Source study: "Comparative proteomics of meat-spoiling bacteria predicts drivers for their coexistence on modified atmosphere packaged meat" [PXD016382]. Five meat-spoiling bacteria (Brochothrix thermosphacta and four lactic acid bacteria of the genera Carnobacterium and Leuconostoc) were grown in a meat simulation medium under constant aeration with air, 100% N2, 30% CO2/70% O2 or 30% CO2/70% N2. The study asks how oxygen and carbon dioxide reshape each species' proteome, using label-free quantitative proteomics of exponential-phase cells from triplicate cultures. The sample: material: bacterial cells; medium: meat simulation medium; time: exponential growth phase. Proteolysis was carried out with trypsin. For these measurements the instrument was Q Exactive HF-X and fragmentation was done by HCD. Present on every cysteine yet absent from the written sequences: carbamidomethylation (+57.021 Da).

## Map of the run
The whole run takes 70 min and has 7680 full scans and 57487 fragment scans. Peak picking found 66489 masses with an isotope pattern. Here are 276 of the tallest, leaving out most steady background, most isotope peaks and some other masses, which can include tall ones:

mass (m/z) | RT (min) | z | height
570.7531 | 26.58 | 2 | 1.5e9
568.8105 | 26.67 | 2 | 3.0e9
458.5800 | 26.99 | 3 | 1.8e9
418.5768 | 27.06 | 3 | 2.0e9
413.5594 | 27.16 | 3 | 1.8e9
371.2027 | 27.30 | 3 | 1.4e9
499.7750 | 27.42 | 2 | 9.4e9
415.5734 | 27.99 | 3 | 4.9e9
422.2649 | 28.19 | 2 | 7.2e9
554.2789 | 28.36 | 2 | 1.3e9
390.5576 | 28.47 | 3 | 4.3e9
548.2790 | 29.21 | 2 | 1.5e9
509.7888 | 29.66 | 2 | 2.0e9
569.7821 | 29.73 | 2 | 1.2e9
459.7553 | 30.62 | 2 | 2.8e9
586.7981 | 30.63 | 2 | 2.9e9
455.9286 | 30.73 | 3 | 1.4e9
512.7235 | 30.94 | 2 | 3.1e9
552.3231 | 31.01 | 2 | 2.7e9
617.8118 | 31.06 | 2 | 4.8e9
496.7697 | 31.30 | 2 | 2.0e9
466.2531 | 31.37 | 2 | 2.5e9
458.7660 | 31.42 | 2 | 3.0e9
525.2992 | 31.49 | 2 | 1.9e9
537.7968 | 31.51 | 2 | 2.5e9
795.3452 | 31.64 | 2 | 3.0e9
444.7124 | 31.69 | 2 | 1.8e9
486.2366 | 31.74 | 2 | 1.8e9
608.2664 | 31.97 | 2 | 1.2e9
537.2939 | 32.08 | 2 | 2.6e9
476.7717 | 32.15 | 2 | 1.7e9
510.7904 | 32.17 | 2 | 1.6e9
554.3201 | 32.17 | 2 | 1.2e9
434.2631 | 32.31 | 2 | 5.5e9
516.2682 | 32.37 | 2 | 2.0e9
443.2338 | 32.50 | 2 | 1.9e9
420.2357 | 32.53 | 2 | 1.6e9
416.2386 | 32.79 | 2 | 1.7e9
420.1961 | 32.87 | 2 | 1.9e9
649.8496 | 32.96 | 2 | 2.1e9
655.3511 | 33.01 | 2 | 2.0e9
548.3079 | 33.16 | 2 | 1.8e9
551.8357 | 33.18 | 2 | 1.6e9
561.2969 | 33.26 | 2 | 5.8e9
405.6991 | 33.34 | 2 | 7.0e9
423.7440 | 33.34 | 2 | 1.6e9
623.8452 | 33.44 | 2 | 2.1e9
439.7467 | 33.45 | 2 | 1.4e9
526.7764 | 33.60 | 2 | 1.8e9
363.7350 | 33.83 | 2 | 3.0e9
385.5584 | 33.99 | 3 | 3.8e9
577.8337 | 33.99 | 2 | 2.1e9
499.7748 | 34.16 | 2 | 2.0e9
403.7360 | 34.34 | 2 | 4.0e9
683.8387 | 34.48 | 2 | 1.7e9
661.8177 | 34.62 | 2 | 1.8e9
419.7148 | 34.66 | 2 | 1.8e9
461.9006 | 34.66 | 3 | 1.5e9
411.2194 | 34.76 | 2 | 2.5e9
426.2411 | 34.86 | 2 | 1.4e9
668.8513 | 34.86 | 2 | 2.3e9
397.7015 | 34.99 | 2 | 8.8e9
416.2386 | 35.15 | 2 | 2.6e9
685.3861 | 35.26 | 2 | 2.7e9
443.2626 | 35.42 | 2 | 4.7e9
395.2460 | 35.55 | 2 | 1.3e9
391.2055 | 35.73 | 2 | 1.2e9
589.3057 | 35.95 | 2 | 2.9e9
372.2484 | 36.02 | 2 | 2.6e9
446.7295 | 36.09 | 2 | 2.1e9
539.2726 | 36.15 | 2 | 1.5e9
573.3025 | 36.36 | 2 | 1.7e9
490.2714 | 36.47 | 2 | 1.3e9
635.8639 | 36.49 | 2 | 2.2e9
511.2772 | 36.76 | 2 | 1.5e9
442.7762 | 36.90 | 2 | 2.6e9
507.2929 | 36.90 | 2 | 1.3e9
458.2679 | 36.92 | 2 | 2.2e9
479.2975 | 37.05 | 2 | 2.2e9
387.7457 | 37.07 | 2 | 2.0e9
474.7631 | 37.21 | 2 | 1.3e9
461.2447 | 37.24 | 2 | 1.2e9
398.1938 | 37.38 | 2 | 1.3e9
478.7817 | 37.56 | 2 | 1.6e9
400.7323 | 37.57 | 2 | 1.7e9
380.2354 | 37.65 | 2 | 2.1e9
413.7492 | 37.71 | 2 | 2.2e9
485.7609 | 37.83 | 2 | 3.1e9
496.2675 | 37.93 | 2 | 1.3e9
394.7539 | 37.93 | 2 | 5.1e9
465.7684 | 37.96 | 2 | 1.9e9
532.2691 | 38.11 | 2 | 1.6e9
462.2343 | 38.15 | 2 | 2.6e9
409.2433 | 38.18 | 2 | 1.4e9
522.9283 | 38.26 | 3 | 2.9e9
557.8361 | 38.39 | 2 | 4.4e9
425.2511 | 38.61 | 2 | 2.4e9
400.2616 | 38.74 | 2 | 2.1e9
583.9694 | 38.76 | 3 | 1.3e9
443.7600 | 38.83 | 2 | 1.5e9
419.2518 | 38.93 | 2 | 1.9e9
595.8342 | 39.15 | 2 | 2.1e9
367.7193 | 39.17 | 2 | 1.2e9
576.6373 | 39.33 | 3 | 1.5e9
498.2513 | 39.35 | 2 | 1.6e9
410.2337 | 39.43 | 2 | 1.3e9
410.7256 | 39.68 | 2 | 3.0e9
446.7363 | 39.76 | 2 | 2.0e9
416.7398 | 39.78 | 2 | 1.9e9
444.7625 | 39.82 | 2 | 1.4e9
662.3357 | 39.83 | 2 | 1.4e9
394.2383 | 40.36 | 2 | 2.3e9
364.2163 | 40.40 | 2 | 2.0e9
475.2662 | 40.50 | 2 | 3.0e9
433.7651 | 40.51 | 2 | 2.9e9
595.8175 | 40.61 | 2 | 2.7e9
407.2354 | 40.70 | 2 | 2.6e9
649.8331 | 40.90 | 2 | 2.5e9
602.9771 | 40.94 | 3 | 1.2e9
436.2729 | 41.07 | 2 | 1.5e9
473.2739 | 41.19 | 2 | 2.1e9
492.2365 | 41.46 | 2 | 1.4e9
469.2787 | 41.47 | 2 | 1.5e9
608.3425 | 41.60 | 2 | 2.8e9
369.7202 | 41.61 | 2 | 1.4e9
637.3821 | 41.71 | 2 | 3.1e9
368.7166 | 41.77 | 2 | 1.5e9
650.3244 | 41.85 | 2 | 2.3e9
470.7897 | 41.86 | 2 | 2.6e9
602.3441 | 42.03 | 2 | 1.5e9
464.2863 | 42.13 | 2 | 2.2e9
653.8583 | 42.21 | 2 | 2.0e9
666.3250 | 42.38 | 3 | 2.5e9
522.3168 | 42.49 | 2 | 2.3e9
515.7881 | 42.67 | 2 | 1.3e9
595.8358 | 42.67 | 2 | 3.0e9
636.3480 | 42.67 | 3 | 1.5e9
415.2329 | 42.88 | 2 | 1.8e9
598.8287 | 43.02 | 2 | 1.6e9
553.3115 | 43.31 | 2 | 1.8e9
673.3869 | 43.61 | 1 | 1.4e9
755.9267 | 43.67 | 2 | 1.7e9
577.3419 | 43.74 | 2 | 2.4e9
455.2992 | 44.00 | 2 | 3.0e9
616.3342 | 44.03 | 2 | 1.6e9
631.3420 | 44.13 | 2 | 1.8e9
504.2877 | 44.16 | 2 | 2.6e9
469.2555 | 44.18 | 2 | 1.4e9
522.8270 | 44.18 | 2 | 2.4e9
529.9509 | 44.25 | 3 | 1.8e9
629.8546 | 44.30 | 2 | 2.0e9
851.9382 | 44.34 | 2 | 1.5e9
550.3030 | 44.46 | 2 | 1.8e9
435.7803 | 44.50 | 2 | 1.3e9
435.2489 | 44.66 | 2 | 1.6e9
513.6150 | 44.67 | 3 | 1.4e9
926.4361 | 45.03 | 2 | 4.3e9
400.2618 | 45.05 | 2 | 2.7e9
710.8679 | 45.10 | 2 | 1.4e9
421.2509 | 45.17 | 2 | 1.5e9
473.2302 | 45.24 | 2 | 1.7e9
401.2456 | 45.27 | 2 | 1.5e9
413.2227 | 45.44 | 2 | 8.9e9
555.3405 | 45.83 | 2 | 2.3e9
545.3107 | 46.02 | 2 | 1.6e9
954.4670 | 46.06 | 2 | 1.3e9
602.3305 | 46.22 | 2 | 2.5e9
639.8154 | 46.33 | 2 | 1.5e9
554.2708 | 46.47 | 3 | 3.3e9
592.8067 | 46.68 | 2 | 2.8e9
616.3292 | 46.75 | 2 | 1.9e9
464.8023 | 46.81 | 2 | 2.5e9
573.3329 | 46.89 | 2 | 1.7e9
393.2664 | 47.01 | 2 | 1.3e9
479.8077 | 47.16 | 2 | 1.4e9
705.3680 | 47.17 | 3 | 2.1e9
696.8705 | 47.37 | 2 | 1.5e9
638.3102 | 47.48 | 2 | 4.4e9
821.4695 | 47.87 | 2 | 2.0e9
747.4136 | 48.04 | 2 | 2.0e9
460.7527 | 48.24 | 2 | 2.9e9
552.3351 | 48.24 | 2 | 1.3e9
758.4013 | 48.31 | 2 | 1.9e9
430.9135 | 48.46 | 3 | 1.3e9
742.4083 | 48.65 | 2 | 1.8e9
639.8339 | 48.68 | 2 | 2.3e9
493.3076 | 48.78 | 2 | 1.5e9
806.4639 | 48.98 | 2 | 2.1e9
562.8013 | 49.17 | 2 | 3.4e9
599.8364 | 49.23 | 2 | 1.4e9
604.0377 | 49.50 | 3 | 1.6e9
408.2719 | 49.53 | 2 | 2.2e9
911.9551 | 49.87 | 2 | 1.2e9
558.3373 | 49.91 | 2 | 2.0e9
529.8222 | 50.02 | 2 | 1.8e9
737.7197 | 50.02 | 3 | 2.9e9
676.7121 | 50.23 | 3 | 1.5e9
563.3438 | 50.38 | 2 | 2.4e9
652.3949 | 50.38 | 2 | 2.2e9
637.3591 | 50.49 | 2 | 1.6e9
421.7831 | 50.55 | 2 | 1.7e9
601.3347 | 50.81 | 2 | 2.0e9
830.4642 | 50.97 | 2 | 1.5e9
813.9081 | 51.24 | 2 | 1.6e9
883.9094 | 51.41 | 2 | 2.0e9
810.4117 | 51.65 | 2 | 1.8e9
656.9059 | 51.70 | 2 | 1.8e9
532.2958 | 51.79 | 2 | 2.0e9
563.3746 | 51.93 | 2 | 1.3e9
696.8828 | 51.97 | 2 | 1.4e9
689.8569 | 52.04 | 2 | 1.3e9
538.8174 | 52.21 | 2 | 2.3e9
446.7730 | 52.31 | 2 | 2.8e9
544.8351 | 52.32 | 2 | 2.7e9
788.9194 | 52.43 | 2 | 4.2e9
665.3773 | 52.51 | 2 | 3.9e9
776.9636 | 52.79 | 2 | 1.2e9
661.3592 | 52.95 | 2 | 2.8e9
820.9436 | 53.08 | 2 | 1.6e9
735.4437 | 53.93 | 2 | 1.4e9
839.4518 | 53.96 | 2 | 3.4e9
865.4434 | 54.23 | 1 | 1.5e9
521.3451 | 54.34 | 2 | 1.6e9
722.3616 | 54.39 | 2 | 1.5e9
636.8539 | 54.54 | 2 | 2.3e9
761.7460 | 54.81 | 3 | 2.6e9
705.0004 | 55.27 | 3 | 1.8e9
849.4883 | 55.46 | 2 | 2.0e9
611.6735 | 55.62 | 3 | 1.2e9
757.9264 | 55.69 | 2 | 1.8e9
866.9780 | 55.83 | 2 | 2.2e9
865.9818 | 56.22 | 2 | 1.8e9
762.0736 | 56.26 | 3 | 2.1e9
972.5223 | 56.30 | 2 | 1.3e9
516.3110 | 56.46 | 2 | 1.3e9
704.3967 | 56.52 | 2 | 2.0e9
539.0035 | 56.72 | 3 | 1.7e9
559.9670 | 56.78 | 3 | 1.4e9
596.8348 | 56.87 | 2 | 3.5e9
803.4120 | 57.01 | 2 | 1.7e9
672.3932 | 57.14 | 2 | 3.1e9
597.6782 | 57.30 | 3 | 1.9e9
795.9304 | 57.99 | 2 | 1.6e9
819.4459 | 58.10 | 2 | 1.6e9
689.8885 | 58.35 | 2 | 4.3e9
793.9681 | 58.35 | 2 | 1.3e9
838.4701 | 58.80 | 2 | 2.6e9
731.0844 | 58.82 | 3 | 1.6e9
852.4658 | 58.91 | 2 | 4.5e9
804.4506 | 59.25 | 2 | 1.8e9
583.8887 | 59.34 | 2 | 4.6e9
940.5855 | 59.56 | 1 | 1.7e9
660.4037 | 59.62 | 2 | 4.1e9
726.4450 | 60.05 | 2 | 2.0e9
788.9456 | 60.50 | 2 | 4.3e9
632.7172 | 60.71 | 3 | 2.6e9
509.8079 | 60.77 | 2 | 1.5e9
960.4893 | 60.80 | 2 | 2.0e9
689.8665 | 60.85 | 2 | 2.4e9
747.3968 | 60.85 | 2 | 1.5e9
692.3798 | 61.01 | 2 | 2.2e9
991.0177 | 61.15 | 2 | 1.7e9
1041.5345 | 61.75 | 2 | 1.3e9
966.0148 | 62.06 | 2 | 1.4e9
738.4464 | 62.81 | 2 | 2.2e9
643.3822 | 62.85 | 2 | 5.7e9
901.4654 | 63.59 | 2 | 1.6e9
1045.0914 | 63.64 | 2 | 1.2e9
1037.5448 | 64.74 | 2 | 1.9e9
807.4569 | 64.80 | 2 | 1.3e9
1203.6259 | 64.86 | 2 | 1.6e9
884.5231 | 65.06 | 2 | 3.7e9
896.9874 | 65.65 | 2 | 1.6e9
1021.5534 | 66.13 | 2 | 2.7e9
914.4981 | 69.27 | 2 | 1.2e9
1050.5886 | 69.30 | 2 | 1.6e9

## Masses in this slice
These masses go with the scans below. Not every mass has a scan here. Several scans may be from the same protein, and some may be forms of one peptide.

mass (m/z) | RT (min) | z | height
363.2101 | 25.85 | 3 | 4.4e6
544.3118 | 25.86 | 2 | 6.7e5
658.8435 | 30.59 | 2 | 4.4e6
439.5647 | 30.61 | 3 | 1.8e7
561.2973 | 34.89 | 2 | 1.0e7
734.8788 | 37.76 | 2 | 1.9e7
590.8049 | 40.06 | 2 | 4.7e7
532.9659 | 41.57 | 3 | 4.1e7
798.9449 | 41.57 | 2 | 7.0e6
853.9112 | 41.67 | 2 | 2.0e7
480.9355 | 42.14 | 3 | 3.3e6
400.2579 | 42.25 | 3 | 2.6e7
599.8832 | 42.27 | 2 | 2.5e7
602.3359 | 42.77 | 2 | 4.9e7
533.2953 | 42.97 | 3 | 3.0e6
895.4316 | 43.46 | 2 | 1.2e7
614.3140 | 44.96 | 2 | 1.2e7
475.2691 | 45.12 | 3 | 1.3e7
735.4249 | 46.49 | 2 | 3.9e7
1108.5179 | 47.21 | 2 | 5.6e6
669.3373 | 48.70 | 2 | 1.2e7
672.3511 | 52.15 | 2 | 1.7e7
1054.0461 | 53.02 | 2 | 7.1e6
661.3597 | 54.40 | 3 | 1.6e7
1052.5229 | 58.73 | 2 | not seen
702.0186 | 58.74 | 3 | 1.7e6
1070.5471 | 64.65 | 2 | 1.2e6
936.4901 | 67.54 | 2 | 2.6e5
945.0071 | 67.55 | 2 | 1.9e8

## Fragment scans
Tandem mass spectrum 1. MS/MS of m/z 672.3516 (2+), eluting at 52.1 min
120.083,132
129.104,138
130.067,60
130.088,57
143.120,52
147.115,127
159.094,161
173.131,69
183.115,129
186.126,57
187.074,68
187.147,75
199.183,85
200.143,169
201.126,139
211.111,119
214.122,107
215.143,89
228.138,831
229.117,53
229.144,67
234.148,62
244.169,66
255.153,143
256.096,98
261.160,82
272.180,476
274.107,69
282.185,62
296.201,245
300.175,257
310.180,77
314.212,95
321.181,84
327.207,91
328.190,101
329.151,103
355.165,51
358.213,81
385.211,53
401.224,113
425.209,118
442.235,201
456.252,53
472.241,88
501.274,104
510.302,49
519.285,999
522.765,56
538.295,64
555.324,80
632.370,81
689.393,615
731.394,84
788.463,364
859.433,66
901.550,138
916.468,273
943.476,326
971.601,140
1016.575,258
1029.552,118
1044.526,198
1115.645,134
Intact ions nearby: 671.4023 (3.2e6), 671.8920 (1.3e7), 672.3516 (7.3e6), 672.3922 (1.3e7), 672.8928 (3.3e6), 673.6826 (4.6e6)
Peptide call: WLTPDGNWINK [very high, 99%]
Source protein: Carboxy-terminal processing protease CtpA (ctpA, A0A2X0QGP3)
Marked peaks:
- y1, 147.115
- y2, 261.160
- y6, 731.394
- y8, 943.476
- y8++, 472.241
- y9, 1044.526
- y9++, 522.765
- b2, 300.175
- b3, 401.224
- y1-H2O, 129.104
- y1-NH3, 130.088
- a2, 272.180
- W immonium, 159.094
Another precursor seems to contribute: LNVDLVGIPTSSK [z=2] - b2 228.138, y2 234.148, y3 321.181, b3 327.207, b4 442.235, y5 519.285, b5 555.324, y6 632.370, y7 689.393, y8 788.463, y9 901.550, y10 1016.575, y11 1115.645

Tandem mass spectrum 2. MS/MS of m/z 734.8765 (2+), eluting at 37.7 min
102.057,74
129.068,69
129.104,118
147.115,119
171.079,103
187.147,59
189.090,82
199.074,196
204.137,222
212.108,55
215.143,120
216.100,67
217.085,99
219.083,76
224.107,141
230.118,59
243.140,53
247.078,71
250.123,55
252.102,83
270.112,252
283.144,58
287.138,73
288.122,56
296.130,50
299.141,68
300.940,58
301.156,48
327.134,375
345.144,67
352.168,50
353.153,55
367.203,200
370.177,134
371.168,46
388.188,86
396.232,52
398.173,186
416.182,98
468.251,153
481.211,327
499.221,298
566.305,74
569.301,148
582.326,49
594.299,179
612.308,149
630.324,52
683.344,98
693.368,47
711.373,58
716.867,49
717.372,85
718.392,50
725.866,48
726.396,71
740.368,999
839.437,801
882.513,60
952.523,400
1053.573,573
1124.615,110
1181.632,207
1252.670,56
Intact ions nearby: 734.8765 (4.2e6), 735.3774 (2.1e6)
Peptide call: ESAGATLVGNTTYGK [very high, 99%]
Source protein: Carboxy-terminal processing protease CtpA (ctpA, A0A2X0QGP3)
Marked peaks:
- y1, 147.115
- y2, 204.137
- y3, 367.203
- y4, 468.251
- y5, 569.301
- y6, 683.344
- y7, 740.368
- y8, 839.437
- y9, 952.523
- y10, 1053.573
- y11, 1124.615
- y12, 1181.632
- y13, 1252.670
- b2, 217.085
- b3, 288.122
- b4, 345.144
- b5, 416.182
- b7, 630.324
- y1-H2O, 129.104
- b2-H2O, 199.074
- b3-H2O, 270.112
- b4-H2O, 327.134
- b5-H2O, 398.173
- b6-H2O, 499.221
- b7-H2O, 612.308
- b8-H2O, 711.373
- a1, 102.057
- a2, 189.090
- a5, 388.188
- parent-H2O++, 725.866
- internal AG, 129.068
- internal TL-CO, 187.147
- internal GAT-H2O, 212.108
- internal TL, 215.143
- internal NT, 216.100
- internal GAT, 230.118
- internal SAGA, 287.138
- internal AGAT, 301.156

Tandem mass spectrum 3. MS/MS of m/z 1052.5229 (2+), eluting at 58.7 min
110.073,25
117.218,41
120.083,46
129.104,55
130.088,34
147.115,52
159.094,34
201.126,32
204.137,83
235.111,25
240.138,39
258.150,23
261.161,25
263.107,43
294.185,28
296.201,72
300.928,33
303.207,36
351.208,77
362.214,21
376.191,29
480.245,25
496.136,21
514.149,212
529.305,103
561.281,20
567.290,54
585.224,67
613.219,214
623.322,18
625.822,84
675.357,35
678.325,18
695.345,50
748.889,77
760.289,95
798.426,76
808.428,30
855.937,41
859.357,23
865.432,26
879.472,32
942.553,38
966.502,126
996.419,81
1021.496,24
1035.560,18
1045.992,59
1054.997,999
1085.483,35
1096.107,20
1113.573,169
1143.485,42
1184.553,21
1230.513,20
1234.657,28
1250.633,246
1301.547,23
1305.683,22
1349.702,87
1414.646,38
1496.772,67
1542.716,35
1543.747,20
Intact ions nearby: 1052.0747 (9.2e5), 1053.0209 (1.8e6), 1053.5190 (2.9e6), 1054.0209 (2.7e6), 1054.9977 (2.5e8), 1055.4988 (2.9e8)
Peptide call: DFLWGGALAAHQFEGGWNK [high, 90%]
Source protein: 6-phospho-beta-glucosidase (CNY62_08265, A0A1D2LVZ2)
Marked peaks:
- y1, 147.115
- y2, 261.161
- y5, 561.281
- y15, 1542.716
- b2, 263.107
- b3, 376.191
- b14, 1543.747
- y1-H2O, 129.104
- y1-NH3, 130.088
- y9-NH3, 1085.483
- a2, 235.111
- H immonium, 110.073
- F immonium, 120.083
- W immonium, 159.094

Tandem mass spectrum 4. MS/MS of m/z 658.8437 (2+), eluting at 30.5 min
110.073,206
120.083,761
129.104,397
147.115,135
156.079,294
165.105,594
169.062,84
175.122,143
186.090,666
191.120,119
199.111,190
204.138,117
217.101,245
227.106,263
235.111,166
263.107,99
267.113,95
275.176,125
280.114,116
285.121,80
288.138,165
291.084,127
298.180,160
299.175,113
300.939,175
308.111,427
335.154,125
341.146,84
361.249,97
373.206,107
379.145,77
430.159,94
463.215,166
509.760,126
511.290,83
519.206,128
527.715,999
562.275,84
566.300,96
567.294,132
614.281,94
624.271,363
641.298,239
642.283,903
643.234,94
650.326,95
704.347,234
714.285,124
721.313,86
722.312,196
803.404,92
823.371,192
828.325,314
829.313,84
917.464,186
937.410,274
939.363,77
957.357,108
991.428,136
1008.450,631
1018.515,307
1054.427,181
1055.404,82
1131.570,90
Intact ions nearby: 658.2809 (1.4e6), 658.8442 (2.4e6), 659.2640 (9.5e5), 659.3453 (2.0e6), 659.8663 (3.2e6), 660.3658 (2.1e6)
Peptide call: ANITNVHYEAGK [very high, 99%]
Source protein: Putative RNA methyltransferase (YfjO) (BTBSAS_10189, A0A2X0QC70)
Marked peaks:
- y1, 147.115
- y2, 204.138
- y3, 275.176
- y6, 704.347
- y8, 917.464
- y9, 1018.515
- y9++, 509.760
- y10++, 566.300
- b2, 186.090
- b3, 299.175
- y1-H2O, 129.104
- b2-NH3, 169.062
- parent-NH3++, 650.326
- H immonium, 110.073

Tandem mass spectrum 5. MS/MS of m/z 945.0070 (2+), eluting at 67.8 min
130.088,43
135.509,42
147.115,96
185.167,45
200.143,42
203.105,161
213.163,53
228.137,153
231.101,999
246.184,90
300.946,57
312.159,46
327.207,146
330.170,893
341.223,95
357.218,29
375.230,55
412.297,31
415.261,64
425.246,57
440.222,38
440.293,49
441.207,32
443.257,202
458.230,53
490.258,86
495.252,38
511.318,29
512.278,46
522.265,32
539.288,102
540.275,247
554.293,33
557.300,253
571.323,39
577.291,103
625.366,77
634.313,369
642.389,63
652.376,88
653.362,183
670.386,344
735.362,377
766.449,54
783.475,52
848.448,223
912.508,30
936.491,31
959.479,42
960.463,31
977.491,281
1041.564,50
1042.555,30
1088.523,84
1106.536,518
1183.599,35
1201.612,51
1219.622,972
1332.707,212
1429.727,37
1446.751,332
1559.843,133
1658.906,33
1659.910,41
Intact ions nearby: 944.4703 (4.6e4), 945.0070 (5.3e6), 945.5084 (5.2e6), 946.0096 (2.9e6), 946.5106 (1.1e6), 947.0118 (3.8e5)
Peptide call: TEVLNILEELTGSDEVK [very high, 99%]
Source protein: D-alanyl carrier protein (dltC, A0A1D2LEP9)
Marked peaks:
- y1, 147.115
- y2, 246.184
- y3, 375.230
- y4, 490.258
- y5, 577.291
- y6, 634.313
- y7, 735.362
- y8, 848.448
- y9, 977.491
- y10, 1106.536
- y11, 1219.622
- y12, 1332.707
- y13, 1446.751
- y14, 1559.843
- y15, 1658.906
- b2, 231.101
- b3, 330.170
- b4, 443.257
- b5, 557.300
- b6, 670.386
- b7, 783.475
- b8, 912.508
- b9, 1041.564
- y1-NH3, 130.088
- y3-H2O, 357.218
- y9-H2O, 959.479
- y9-NH3, 960.463
- y10-H2O, 1088.523
- y11-H2O, 1201.612
- y13-NH3, 1429.727
- b3-H2O, 312.159
- b4-H2O, 425.246
- b5-H2O, 539.288
- b5-NH3, 540.275
- b6-H2O, 652.376
- b6-NH3, 653.362
- b7-NH3, 766.449
- a2, 203.105
- a4, 415.261
- a6, 642.389
- parent-NH3++, 936.491
- internal VL-CO, 185.167
- internal LN-CO, 200.143
- internal VL, 213.163
- internal LN, 228.137
- internal VLN, 327.207
- internal LNI, 341.223
- internal VLNI, 440.293
- y15 13C, 1659.910

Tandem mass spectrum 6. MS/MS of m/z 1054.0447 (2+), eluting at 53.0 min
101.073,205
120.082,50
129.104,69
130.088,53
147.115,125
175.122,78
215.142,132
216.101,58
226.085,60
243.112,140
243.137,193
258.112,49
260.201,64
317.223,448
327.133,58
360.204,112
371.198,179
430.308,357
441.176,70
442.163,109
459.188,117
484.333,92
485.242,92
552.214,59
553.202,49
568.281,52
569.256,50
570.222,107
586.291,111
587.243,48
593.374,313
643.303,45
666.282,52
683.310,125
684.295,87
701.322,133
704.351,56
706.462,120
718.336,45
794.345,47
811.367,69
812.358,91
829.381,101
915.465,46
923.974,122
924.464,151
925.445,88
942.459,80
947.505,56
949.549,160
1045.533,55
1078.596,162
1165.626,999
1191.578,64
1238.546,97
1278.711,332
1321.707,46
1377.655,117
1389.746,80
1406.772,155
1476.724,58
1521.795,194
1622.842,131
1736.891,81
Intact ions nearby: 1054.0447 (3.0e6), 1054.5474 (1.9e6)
Peptide call: LEQNTDQISENELYLGLK [very high, 99%]
Source protein: Bifunctional ligase/repressor BirA (birA, A0A1D2KUW8)
Marked peaks:
- y1, 147.115
- y2, 260.201
- y3, 317.223
- y4, 430.308
- y5, 593.374
- y6, 706.462
- y8, 949.549
- y9, 1078.596
- y10, 1165.626
- y11, 1278.711
- y12, 1406.772
- y13, 1521.795
- y14, 1622.842
- y15, 1736.891
- b2, 243.137
- b3, 371.198
- b4, 485.242
- b5, 586.291
- b6, 701.322
- b7, 829.381
- b8, 942.459
- y1-H2O, 129.104
- y1-NH3, 130.088
- y12-NH3, 1389.746
- y16-H2O++, 923.974
- y16-NH3++, 924.464
- b5-H2O, 568.281
- b6-H2O, 683.310
- b6-NH3, 684.295
- b7-H2O, 811.367
- b7-NH3, 812.358
- b8-NH3, 925.445
- a2, 215.142
- parent-NH3++, 1045.533
- internal NT, 216.101
- internal QN, 243.112
- internal EQ, 258.112
- internal QNTD, 459.188
- Q immonium, 101.073

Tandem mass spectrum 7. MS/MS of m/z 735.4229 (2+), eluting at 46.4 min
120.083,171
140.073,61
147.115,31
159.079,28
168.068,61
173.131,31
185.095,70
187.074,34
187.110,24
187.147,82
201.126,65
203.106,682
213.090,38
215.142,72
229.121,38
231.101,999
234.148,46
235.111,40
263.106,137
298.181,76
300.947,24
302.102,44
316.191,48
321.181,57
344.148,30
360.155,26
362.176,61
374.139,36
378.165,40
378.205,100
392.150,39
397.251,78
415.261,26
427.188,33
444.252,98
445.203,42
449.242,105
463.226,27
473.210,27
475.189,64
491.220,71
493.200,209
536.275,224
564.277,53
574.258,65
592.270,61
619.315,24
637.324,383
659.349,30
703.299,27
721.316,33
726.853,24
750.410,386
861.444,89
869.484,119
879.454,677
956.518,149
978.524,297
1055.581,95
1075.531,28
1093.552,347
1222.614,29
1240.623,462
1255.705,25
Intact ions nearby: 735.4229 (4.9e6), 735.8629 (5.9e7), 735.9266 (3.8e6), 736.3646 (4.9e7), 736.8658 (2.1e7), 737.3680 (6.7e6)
Peptide call: TLTVVSPISGAPAEK [high, 90%]
Source protein: Carboxy-terminal processing protease CtpA (ctpA, A0A2X0QGP3)
Marked peaks:
- y1, 147.115
- y4, 444.252
- y7, 659.349
- y9, 869.484
- y10, 956.518
- y11, 1055.581
- y13, 1255.705
- b2, 215.142
- b3, 316.191
- b4, 415.261
- y8-NH3++, 378.205
- b3-H2O, 298.181
- b4-H2O, 397.251
- a2, 187.147
Another precursor seems to contribute: TEFDVELTSAGSSK [z=2] - b2 231.101, y2 234.148, y3 321.181, y5 449.242, b4 493.200, y6 536.275, b5 592.270, y7 637.324, b6 721.316, y8 750.410, y9 879.454, y10 978.524, y11 1093.552, y12 1240.623

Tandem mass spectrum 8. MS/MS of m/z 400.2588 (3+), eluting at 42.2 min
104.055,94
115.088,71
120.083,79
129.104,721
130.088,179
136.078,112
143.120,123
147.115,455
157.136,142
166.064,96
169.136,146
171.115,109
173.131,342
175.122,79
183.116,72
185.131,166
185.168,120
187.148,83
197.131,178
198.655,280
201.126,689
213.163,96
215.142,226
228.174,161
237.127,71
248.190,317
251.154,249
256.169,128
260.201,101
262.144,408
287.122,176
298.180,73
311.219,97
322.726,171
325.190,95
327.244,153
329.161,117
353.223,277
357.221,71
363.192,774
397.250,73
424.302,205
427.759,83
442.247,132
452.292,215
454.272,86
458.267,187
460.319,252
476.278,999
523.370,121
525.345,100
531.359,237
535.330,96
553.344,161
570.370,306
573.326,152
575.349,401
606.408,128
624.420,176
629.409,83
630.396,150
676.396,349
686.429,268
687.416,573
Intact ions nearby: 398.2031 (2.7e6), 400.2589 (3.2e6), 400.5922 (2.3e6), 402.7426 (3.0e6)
Peptide call: VKVPVTVLTDK [very high, 99%]
Source protein: Carboxy-terminal processing protease CtpA (ctpA, A0A2X0QGP3)
Marked peaks:
- y1, 147.115
- y2, 262.144
- y3, 363.192
- y4, 476.278
- y5, 575.349
- y6, 676.396
- b2, 228.174
- b3, 327.244
- b4, 424.302
- b5, 523.370
- b6, 624.420
- y1-H2O, 129.104
- y1-NH3, 130.088
- y4-H2O, 458.267
- y8-H2O++, 427.759
- b6-H2O, 606.408
- internal PVT, 298.180
- internal VPVT, 397.250

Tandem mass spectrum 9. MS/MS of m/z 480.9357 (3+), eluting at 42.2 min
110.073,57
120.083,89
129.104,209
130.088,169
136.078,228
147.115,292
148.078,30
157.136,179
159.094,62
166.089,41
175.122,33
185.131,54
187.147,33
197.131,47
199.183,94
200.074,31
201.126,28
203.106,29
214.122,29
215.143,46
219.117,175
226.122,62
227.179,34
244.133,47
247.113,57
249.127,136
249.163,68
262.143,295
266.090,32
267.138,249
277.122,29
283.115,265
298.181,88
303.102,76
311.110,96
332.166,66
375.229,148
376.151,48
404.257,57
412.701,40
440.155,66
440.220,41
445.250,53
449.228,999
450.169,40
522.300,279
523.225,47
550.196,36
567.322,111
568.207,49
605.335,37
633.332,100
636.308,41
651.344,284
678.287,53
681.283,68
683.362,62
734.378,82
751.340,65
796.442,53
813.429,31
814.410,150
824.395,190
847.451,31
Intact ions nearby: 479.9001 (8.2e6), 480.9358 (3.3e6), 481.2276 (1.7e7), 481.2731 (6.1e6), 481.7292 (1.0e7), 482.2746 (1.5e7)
Peptide call: AIM[Oxidation]VNVLGQHVDK picked at isotope +1 [moderate, 80%]
Source protein: N5-carboxyaminoimidazole ribonucleotide synthase (purK, A0A1D2K8D7), if the peptide is right
Marked peaks:
- y1, 147.115
- y2, 262.143
- y6, 683.362
- y7, 796.442
- b2, 185.131
- b3, 332.166
- y1-H2O, 129.104
- y1-NH3, 130.088
- y2-H2O, 244.133
- a2, 157.136
- H immonium, 110.073

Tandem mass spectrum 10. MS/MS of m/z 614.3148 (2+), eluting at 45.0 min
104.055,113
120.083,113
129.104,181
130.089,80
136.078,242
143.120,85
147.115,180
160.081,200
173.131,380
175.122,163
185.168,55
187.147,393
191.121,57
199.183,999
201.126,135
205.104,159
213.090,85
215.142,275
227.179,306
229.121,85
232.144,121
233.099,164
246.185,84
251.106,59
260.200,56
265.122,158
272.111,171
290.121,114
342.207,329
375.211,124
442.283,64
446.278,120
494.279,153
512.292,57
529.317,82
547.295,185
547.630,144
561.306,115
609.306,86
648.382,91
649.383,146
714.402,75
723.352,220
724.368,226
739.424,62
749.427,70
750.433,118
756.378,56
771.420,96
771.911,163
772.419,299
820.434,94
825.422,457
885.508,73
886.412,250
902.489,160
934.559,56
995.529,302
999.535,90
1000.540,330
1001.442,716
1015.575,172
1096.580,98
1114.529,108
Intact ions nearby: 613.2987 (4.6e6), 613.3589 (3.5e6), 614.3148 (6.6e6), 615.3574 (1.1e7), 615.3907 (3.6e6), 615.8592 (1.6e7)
Peptide call: MTGITYDLSAR [very high, 99%]
Source protein: Putative RNA methyltransferase (YfjO) (BTBSAS_10189, A0A2X0QC70)
Marked peaks:
- y1, 175.122
- y4, 446.278
- y5, 561.306
- y6, 724.368
- y7, 825.422
- y9, 995.529
- y10, 1096.580
- b2, 233.099
- b3, 290.121
- b3-H2O, 272.111
- a2, 205.104
- M immonium, 104.055
- Y immonium, 136.078
Another precursor seems to contribute: IIDINQSPIGR [z=2] - b2 227.179, y2 232.144, b3 342.207, y4 442.283, y5 529.317, y7 771.420, y9 999.535

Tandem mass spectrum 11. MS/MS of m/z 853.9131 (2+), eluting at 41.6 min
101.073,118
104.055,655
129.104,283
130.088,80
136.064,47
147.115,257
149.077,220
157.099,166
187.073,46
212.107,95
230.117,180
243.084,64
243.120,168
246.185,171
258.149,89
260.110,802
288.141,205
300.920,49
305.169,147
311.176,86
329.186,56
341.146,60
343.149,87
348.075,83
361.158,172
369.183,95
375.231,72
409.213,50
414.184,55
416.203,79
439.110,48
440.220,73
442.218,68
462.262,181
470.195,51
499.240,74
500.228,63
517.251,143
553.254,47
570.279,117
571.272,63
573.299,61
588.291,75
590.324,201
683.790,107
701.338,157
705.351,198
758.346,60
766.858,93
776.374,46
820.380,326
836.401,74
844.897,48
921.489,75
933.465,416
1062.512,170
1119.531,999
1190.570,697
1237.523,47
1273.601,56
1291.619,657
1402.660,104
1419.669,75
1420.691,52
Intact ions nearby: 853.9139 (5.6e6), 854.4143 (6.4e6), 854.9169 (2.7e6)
Peptide call: GVMQTAGELDDQSEVK [very high, 99%]
Source protein: Carboxy-terminal processing protease CtpA (ctpA, A0A2X0QGP3)
Marked peaks:
- y1, 147.115
- y2, 246.185
- y3, 375.231
- y4, 462.262
- y5, 590.324
- y6, 705.351
- y7, 820.380
- y8, 933.465
- y9, 1062.512
- y10, 1119.531
- y11, 1190.570
- y12, 1291.619
- y13, 1419.669
- b2, 157.099
- b3, 288.141
- b4, 416.203
- b5, 517.251
- b6, 588.291
- y1-NH3, 130.088
- y5-NH3, 573.299
- y12-H2O, 1273.601
- y13-NH3, 1402.660
- y13-H2O++, 701.338
- y14-H2O++, 766.858
- b5-H2O, 499.240
- b5-NH3, 500.228
- b6-H2O, 570.279
- a2, 129.104
- parent-H2O++, 844.897
- internal GE, 187.073
- internal QT-H2O, 212.107
- internal QT, 230.117
- internal MQ, 260.110
- internal MQT-H2O, 343.149
- internal MQT, 361.158
- Q immonium, 101.073
- M immonium, 104.055

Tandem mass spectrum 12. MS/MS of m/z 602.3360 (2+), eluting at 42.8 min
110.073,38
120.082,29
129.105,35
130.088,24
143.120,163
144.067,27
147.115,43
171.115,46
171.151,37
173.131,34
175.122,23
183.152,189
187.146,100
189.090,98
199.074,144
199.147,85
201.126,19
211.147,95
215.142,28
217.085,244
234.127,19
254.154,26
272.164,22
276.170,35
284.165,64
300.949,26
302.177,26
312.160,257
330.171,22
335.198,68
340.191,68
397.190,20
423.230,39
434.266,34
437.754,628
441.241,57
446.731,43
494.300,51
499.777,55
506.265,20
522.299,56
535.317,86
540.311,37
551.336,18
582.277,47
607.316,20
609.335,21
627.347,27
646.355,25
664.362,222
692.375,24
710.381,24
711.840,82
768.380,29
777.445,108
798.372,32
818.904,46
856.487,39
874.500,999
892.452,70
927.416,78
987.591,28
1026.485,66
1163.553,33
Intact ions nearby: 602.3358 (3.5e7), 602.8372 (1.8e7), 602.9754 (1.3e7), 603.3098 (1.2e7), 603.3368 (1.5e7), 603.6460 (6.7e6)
Peptide call: DTIPIETVSTK [very high, 99%]
Source protein: Carboxy-terminal processing protease CtpA (ctpA, A0A2X0QGP3)
Marked peaks:
- y1, 147.115
- y3, 335.198
- y4, 434.266
- y5, 535.317
- y6, 664.362
- y7, 777.445
- y8, 874.500
- y8++, 437.754
- y9, 987.591
- y9++, 494.300
- b2, 217.085
- b3, 330.171
- b5, 540.311
- y1-H2O, 129.105
- y1-NH3, 130.088
- y6-H2O, 646.355
- y8-H2O, 856.487
- b2-H2O, 199.074
- b3-H2O, 312.160
- b5-H2O, 522.299
- a2, 189.090
- a3, 302.177
- internal TV-CO, 173.131
- internal IP-CO, 183.152
- internal TI-CO, 187.146
- internal TV, 201.126
- internal IP, 211.147
- internal TI, 215.142
- internal PIE, 340.191
- internal PIET, 441.241
- internal PIETVS, 627.347
Another precursor seems to contribute: GITISTAHVEYETETR [z=3] - b2 171.115, y1 175.122, b3 272.164, y2 276.170, y4 506.265, y6 798.372, y7 927.416, y8 1026.485, y9 1163.553

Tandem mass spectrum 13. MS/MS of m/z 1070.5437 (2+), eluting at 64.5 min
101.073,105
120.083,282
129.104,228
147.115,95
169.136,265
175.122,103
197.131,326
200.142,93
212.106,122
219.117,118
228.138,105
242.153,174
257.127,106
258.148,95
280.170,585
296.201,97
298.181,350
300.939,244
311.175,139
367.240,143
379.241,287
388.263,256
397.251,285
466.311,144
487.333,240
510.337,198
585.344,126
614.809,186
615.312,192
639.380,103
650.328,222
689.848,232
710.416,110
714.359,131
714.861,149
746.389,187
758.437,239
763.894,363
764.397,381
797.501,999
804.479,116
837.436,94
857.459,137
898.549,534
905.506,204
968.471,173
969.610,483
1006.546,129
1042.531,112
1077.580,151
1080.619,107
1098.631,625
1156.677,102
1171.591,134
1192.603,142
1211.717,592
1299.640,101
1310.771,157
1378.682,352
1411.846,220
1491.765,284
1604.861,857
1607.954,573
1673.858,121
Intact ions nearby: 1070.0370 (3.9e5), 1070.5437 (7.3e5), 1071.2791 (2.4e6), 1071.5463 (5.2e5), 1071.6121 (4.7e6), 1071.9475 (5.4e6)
Peptide call: no peptide assigned

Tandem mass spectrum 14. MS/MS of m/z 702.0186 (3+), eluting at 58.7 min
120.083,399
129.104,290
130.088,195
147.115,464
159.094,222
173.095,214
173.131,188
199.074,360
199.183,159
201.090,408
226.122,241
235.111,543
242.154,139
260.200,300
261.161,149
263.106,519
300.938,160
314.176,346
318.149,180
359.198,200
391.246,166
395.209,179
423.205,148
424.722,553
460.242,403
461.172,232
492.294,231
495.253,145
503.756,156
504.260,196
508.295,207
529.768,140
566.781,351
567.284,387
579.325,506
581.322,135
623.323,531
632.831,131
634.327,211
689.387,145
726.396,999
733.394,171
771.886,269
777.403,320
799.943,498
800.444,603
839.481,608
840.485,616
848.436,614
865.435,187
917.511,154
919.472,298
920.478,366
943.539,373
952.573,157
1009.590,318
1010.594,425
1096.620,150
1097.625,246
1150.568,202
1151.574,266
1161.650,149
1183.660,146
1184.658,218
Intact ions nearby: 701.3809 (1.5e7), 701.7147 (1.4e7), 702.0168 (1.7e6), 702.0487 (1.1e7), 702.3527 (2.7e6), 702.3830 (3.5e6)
Peptide call: DFLWGGALAAHQFEGGWNK [low, 60%]
Source protein: 6-phospho-beta-glucosidase (CNY62_08265, A0A1D2LVZ2), if the peptide is right
Marked peaks:
- y1, 147.115
- y4, 504.260
- y15++, 771.886
- b2, 263.106
- y1-NH3, 130.088
- a2, 235.111
- F immonium, 120.083
- W immonium, 159.094

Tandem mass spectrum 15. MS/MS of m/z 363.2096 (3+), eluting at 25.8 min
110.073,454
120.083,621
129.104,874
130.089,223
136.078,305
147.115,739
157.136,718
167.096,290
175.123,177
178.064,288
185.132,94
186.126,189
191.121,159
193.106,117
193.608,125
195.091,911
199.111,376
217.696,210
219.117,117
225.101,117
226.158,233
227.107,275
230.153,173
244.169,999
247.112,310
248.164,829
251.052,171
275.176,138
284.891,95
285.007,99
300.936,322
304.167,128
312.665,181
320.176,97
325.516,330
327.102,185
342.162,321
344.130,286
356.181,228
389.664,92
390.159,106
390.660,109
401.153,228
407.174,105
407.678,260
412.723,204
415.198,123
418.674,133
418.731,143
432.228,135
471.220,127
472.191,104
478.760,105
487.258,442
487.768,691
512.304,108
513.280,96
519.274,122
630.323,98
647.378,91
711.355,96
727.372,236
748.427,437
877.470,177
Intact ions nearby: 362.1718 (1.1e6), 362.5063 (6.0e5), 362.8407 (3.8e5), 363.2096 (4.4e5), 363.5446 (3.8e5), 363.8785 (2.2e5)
Peptide call: LPETGKVDTK [very high, 99%]
Source protein: Carboxy-terminal processing protease CtpA (ctpA, A0A2X0QGP3)
Marked peaks:
- y1, 147.115
- y2, 248.164
- y6, 647.378
- y7, 748.427
- y8, 877.470
- y9++, 487.768
- y9+++, 325.516
- y1-H2O, 129.104
- y1-NH3, 130.089
- y2-H2O, 230.153
- y9-H2O++, 478.760

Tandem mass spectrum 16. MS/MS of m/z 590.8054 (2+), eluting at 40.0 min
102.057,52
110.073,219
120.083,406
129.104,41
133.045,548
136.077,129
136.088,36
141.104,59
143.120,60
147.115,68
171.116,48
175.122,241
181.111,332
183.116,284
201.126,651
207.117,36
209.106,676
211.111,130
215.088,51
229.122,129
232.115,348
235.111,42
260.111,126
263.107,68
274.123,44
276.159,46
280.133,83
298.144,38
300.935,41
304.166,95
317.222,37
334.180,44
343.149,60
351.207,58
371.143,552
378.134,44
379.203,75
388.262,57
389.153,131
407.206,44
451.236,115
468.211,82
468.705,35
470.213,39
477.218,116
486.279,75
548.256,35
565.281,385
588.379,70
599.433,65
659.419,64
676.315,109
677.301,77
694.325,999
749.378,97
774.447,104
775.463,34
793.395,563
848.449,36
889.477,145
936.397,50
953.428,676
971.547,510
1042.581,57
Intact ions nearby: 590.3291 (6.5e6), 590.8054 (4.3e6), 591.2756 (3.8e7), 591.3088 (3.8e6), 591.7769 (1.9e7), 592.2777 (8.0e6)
Peptide call: GSFDDATVAAVK [high, 90%]
Source protein: Carboxy-terminal processing protease CtpA (ctpA, A0A2X0QGP3)
Marked peaks:
- y1, 147.115
- y3, 317.222
- y4, 388.262
- y6, 588.379
- y7, 659.419
- y8, 774.447
- y9, 889.477
- y1-H2O, 129.104
- b3-H2O, 274.123
- b4-H2O, 389.153
- F immonium, 120.083
Another precursor seems to contribute: EVCVENFER [z=2] - y1 175.122, b2 229.122, y2 304.166, y3 451.236, y4 565.281, y5 694.325, y6 793.395, y7 953.428

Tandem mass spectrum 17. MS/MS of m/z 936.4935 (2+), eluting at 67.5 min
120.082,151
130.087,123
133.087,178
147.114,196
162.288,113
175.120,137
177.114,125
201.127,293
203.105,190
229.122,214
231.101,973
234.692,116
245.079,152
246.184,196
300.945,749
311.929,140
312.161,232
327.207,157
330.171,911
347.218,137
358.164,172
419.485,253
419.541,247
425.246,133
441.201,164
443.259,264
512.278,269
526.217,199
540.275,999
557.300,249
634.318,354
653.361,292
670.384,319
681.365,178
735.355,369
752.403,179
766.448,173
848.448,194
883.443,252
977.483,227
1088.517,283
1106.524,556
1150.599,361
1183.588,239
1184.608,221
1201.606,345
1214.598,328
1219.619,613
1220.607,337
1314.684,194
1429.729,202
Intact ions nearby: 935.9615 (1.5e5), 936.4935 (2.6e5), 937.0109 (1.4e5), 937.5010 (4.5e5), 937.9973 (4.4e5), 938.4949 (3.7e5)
Relative to scan 5, the neutral mass is about 17.03 Da lighter. Recurring here: that scan's y1, y2, y6, y7, y8, y9, y10 and y11. Moved by the same mass: scan 5's b5 to 540.275, b6 to 653.361, b7 to 766.448, y13 to 1429.729.
Peptide call: TEVLN[Ammonia-loss]ILEELTGSDEVK [moderate, 70%]
Source protein: D-alanyl carrier protein (dltC, A0A1D2LEP9), if the peptide is right
Marked peaks:
- y1, 147.114
- y2, 246.184
- y6, 634.318
- y7, 735.355
- y8, 848.448
- y9, 977.483
- y10, 1106.524
- y11, 1219.619
- y13, 1429.729
- b2, 231.101
- b3, 330.171
- b4, 443.259
- b5, 540.275
- b6, 653.361
- b7, 766.448
- y1-NH3, 130.087
- y10-H2O, 1088.517
- y11-H2O, 1201.606
- y12-H2O, 1314.684
- b3-H2O, 312.161
- b4-H2O, 425.246
- a2, 203.105
- a5, 512.278
- internal EV-CO, 201.127
- internal EV, 229.122
- internal DE, 245.079

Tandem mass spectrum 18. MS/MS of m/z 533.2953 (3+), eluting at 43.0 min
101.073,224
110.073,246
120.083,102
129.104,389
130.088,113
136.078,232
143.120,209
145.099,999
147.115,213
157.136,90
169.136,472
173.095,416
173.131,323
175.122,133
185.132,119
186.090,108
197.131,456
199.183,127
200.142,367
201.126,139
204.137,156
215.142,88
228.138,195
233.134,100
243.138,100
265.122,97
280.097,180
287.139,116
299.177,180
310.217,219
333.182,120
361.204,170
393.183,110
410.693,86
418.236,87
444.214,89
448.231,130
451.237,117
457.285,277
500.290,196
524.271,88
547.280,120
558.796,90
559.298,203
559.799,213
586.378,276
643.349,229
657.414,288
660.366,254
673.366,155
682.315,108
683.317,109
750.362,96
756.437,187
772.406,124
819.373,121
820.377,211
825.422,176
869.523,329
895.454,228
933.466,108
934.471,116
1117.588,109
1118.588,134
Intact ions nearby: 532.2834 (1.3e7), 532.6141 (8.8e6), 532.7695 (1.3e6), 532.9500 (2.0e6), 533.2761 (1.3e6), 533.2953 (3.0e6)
Peptide call: AGLKPN[Deamidated]DQILEVDGK [low, 50%] or AGLKPNDQ[Deamidated]ILEVDGK [very low, 15%]
Source protein: Carboxy-terminal processing protease CtpA (ctpA, A0A2X0QGP3), if the peptide is right
Marked peaks, taking the likeliest candidate:
- y1, 147.115
- y2, 204.137
- y4, 418.236
- y5, 547.280
- y6, 660.366
- b8, 825.422
- y1-H2O, 129.104
- y1-NH3, 130.088
- a2, 101.073

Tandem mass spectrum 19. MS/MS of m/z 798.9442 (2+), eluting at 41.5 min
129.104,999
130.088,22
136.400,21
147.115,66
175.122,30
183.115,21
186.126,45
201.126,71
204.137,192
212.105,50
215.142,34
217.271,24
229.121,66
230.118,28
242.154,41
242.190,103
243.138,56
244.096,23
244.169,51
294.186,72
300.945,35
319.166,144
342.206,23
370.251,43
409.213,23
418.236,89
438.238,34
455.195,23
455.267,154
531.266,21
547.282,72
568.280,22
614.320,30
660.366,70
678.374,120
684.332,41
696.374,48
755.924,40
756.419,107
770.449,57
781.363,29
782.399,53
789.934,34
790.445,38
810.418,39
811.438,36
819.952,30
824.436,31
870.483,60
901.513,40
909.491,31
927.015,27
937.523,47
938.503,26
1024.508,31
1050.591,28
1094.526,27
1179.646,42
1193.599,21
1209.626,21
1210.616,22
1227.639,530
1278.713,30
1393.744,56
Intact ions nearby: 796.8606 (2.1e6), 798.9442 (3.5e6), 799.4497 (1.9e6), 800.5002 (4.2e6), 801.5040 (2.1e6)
Peptide call: AGLKPNDQILEVDGK [very high, 99%]
Source protein: Carboxy-terminal processing protease CtpA (ctpA, A0A2X0QGP3)
Marked peaks:
- y1, 147.115
- y2, 204.137
- y3, 319.166
- y4, 418.236
- y5, 547.282
- y6, 660.366
- y8, 901.513
- y11, 1227.639
- y11++, 614.320
- y12++, 678.374
- b3, 242.154
- b4, 370.251
- b7, 696.374
- b8, 824.436
- b9, 937.523
- b11, 1179.646
- b12, 1278.713
- b13, 1393.744
- y1-H2O, 129.104
- y1-NH3, 130.088
- y2-H2O, 186.126
- y7-NH3, 756.419
- y11-H2O, 1209.626
- y11-NH3, 1210.616
- parent-H2O++, 789.934
- internal EV-CO, 201.126
- internal PN, 212.105
- internal LE-CO, 215.142
- internal EV, 229.121
- internal LK, 242.190
- internal LE, 243.138
- internal DQ, 244.096
- internal LEV, 342.206
- internal PNDQ, 455.195
- internal PNDQI, 568.280

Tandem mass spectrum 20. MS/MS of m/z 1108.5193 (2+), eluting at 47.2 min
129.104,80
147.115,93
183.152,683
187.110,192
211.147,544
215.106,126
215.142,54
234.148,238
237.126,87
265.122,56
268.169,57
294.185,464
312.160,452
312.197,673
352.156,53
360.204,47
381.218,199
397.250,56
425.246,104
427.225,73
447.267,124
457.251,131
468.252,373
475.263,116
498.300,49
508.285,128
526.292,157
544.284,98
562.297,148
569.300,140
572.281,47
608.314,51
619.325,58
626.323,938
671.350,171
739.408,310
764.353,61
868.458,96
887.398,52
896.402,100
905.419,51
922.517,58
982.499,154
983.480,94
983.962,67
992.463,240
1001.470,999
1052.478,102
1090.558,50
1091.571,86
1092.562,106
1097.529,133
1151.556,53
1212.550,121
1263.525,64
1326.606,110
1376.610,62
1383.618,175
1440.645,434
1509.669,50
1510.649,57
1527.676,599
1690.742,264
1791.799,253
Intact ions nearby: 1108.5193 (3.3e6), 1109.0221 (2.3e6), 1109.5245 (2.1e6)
Peptide call: DVPITYSGGNDDNEIGTSFSK [very high, 99%]
Source protein: phosphoenolpyruvate--glycerone phosphotransferase (dhaM, A0A1D2K391)
Marked peaks:
- y1, 147.115
- y2, 234.148
- y3, 381.218
- y4, 468.252
- y5, 569.300
- y6, 626.323
- y7, 739.408
- y8, 868.458
- y9, 982.499
- y10, 1097.529
- y11, 1212.550
- y12, 1326.606
- y13, 1383.618
- y14, 1440.645
- y15, 1527.676
- y16, 1690.742
- y17, 1791.799
- y17++, 896.402
- y19++, 1001.470
- b2, 215.106
- b3, 312.160
- b4, 425.246
- b5, 526.292
- y1-H2O, 129.104
- y6-H2O, 608.314
- y15-H2O, 1509.669
- y15-NH3, 1510.649
- y17-H2O++, 887.398
- y19-H2O++, 992.463
- b5-H2O, 508.285
- b6-H2O, 671.350
- a2, 187.110
- a4, 397.250
- a5, 498.300
- internal PI-CO, 183.152
- internal PI, 211.147
- internal IT, 215.142
- internal TY-CO, 237.126
- internal TY, 265.122
- internal PIT-H2O, 294.185
- internal PIT, 312.197
- internal TYS, 352.156
- internal PITY, 475.263
- internal PITYS, 562.297

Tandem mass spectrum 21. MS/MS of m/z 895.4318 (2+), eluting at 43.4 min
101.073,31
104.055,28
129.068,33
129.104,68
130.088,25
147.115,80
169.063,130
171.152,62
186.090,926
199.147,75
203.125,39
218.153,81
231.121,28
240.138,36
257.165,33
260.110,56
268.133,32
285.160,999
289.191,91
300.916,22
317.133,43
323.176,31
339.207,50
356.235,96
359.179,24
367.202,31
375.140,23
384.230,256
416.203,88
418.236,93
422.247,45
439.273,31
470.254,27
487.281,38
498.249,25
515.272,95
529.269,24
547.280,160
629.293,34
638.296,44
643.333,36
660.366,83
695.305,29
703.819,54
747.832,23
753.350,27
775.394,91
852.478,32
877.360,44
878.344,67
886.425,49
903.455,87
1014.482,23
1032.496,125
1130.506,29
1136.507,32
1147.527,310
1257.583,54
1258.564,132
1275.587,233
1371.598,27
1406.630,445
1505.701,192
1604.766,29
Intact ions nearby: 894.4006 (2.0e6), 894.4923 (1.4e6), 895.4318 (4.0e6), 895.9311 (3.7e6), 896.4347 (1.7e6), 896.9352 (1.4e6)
Peptide call: GQVVMQDEQDIEEAAK [very high, 99%]
Source protein: N5-carboxyaminoimidazole ribonucleotide synthase (purK, A0A1D2K8D7)
Marked peaks:
- y1, 147.115
- y2, 218.153
- y3, 289.191
- y4, 418.236
- y5, 547.280
- y6, 660.366
- y7, 775.394
- y8, 903.455
- y9, 1032.496
- y10, 1147.527
- y11, 1275.587
- y11++, 638.296
- y12, 1406.630
- y12++, 703.819
- y13, 1505.701
- y13++, 753.350
- y14, 1604.766
- b2, 186.090
- b3, 285.160
- b4, 384.230
- b5, 515.272
- b6, 643.333
- y1-H2O, 129.104
- y1-NH3, 130.088
- y5-H2O, 529.269
- y9-H2O, 1014.482
- y10-NH3, 1130.506
- y11-H2O, 1257.583
- y11-NH3, 1258.564
- y11-H2O++, 629.293
- y12-NH3++, 695.305
- b2-NH3, 169.063
- b3-NH3, 268.133
- b4-NH3, 367.202
- b5-NH3, 498.249
- a3, 257.165
- a4, 356.235
- parent-H2O++, 886.425
- internal VV-CO, 171.152
- internal VV, 199.147
- internal VM-CO, 203.125
- internal VM, 231.121
- internal MQ, 260.110
- internal VMQ, 359.179
- internal MQD, 375.140
- Q immonium, 101.073
- M immonium, 104.055

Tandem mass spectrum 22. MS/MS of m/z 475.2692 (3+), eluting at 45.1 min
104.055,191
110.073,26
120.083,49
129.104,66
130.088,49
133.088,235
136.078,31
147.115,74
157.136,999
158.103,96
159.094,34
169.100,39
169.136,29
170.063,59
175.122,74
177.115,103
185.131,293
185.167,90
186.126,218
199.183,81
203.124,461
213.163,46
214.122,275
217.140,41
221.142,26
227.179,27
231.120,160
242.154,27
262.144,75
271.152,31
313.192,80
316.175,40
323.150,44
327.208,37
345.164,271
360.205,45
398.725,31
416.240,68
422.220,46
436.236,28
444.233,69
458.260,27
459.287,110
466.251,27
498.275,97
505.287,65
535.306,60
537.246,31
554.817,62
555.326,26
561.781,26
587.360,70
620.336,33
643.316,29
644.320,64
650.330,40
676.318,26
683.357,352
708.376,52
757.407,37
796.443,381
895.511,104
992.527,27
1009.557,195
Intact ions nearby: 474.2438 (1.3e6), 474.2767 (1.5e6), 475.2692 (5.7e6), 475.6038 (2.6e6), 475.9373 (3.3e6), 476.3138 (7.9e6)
Peptide call: AIMVNVLGQHVDK [very high, 99%]
Source protein: N5-carboxyaminoimidazole ribonucleotide synthase (purK, A0A1D2K8D7)
Marked peaks:
- y1, 147.115
- y2, 262.144
- y4, 498.275
- y6, 683.357
- y7, 796.443
- y7++, 398.725
- y8, 895.511
- y9, 1009.557
- y9++, 505.287
- y10++, 554.817
- y11++, 620.336
- b2, 185.131
- b3, 316.175
- y1-H2O, 129.104
- y1-NH3, 130.088
- y9-NH3, 992.527
- a2, 157.136
- internal VL-CO, 185.167
- internal VN-CO, 186.126
- internal MV-CO, 203.124
- internal VL, 213.163
- internal VN, 214.122
- internal MV, 231.120
- internal VNV, 313.192
- internal GQH, 323.150
- internal NVL, 327.208
- internal MVN, 345.164
- internal GQHV, 422.220
- internal LGQH, 436.236
- internal MVNV, 444.233
- M immonium, 104.055
- H immonium, 110.073

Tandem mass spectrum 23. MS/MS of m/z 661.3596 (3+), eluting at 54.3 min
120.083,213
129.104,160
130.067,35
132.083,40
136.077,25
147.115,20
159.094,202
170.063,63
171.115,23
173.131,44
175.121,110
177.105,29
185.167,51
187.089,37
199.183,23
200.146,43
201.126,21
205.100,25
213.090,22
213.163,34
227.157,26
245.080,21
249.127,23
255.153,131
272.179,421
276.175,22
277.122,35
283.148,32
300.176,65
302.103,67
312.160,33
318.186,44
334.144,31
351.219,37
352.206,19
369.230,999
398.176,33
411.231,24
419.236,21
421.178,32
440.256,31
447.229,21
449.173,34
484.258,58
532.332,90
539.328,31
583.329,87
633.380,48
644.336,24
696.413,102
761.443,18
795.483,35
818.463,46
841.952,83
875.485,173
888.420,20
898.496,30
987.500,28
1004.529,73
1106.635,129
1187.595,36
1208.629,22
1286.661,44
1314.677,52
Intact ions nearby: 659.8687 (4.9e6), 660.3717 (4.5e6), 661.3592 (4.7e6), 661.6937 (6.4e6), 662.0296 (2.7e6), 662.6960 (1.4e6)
Peptide call: WIDEGFKPDVVIVDPPR [very high, 99%]
Source protein: Putative RNA methyltransferase (YfjO) (BTBSAS_10189, A0A2X0QC70)
Marked peaks:
- y1, 175.121
- y3, 369.230
- y4, 484.258
- y5, 583.329
- y6, 696.413
- y7, 795.483
- y10, 1106.635
- y15++, 841.952
- y16++, 898.496
- b2, 300.176
- b10, 1187.595
- b11, 1286.661
- y3-H2O, 351.219
- y3-NH3, 352.206
- a2, 272.179
- internal GF-CO, 177.105
- internal VI-CO, 185.167
- internal GF, 205.100
- internal PD, 213.090
- internal VI, 213.163
- internal DE, 245.080
- internal FK, 276.175
- internal DEG, 302.103
- internal PDV, 312.160
- internal EGF, 334.144
- internal PDVV, 411.231
- internal KPDV, 440.256
- internal DEGF, 449.173
- F immonium, 120.083
- W immonium, 159.094

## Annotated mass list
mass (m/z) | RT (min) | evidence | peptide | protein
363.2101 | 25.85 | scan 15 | LPETGKVDTK | ctpA
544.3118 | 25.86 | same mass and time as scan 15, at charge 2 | LPETGKVDTK | ctpA
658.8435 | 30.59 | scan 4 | ANITNVHYEAGK | Putative RNA methyltransferase (YfjO) (A0A2X0QC70)
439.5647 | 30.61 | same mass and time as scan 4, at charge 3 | ANITNVHYEAGK | Putative RNA methyltransferase (YfjO) (A0A2X0QC70)
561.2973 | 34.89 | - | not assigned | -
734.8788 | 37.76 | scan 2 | ESAGATLVGNTTYGK | ctpA
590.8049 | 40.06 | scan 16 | GSFDDATVAAVK | ctpA
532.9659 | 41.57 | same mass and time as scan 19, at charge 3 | AGLKPNDQILEVDGK | ctpA
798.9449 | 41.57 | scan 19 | AGLKPNDQILEVDGK | ctpA
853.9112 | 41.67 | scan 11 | GVMQTAGELDDQSEVK | ctpA
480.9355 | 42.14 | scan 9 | AIM[Oxidation]VNVLGQHVDK picked at isotope +1 (uncertain) | purK, if the peptide is right
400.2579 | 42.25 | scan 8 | VKVPVTVLTDK | ctpA
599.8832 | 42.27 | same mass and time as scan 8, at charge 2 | VKVPVTVLTDK | ctpA
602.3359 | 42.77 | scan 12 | DTIPIETVSTK | ctpA
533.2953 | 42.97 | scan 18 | AGLKPN[Deamidated]DQILEVDGK (only a guess) | ctpA, if the peptide is right
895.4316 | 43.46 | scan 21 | GQVVMQDEQDIEEAAK | purK
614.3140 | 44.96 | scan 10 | MTGITYDLSAR | Putative RNA methyltransferase (YfjO) (A0A2X0QC70)
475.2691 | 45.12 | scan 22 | AIMVNVLGQHVDK | purK
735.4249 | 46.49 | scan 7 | TLTVVSPISGAPAEK | ctpA
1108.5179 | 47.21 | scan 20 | DVPITYSGGNDDNEIGTSFSK | dhaM
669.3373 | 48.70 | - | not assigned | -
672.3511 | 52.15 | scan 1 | WLTPDGNWINK | ctpA
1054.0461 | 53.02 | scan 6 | LEQNTDQISENELYLGLK | birA
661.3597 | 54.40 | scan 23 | WIDEGFKPDVVIVDPPR | Putative RNA methyltransferase (YfjO) (A0A2X0QC70)
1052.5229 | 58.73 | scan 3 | DFLWGGALAAHQFEGGWNK | 6-phospho-beta-glucosidase (A0A1D2LVZ2)
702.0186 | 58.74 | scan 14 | DFLWGGALAAHQFEGGWNK (uncertain) | 6-phospho-beta-glucosidase (A0A1D2LVZ2), if the peptide is right
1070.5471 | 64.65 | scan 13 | not assigned | -
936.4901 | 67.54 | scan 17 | TEVLN[Ammonia-loss]ILEELTGSDEVK (uncertain) | dltC, if the peptide is right
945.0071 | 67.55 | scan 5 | TEVLNILEELTGSDEVK | dltC

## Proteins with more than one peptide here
- Scans 1, 2, 7, 8, 11, 12, 15, 16 and 19: 9 peptides of Carboxy-terminal processing protease CtpA (ctpA, A0A2X0QGP3). These scans cover residues 154-183, 225-235, 326-336, 351-381, 387-397, 451-462 and 470-479 of its 512 residues. Scan 18 may belong here too.
- Scans 4, 10 and 23: 3 peptides of Putative RNA methyltransferase (YfjO) (BTBSAS_10189, A0A2X0QC70). These scans cover residues 279-289, 359-370 and 378-394 of its 461 residues.
- Scans 21 and 22: 2 peptides of N5-carboxyaminoimidazole ribonucleotide synthase (purK, A0A1D2K8D7). These scans cover residues 157-172 and 310-322 of its 373 residues. Scan 9 may belong here too.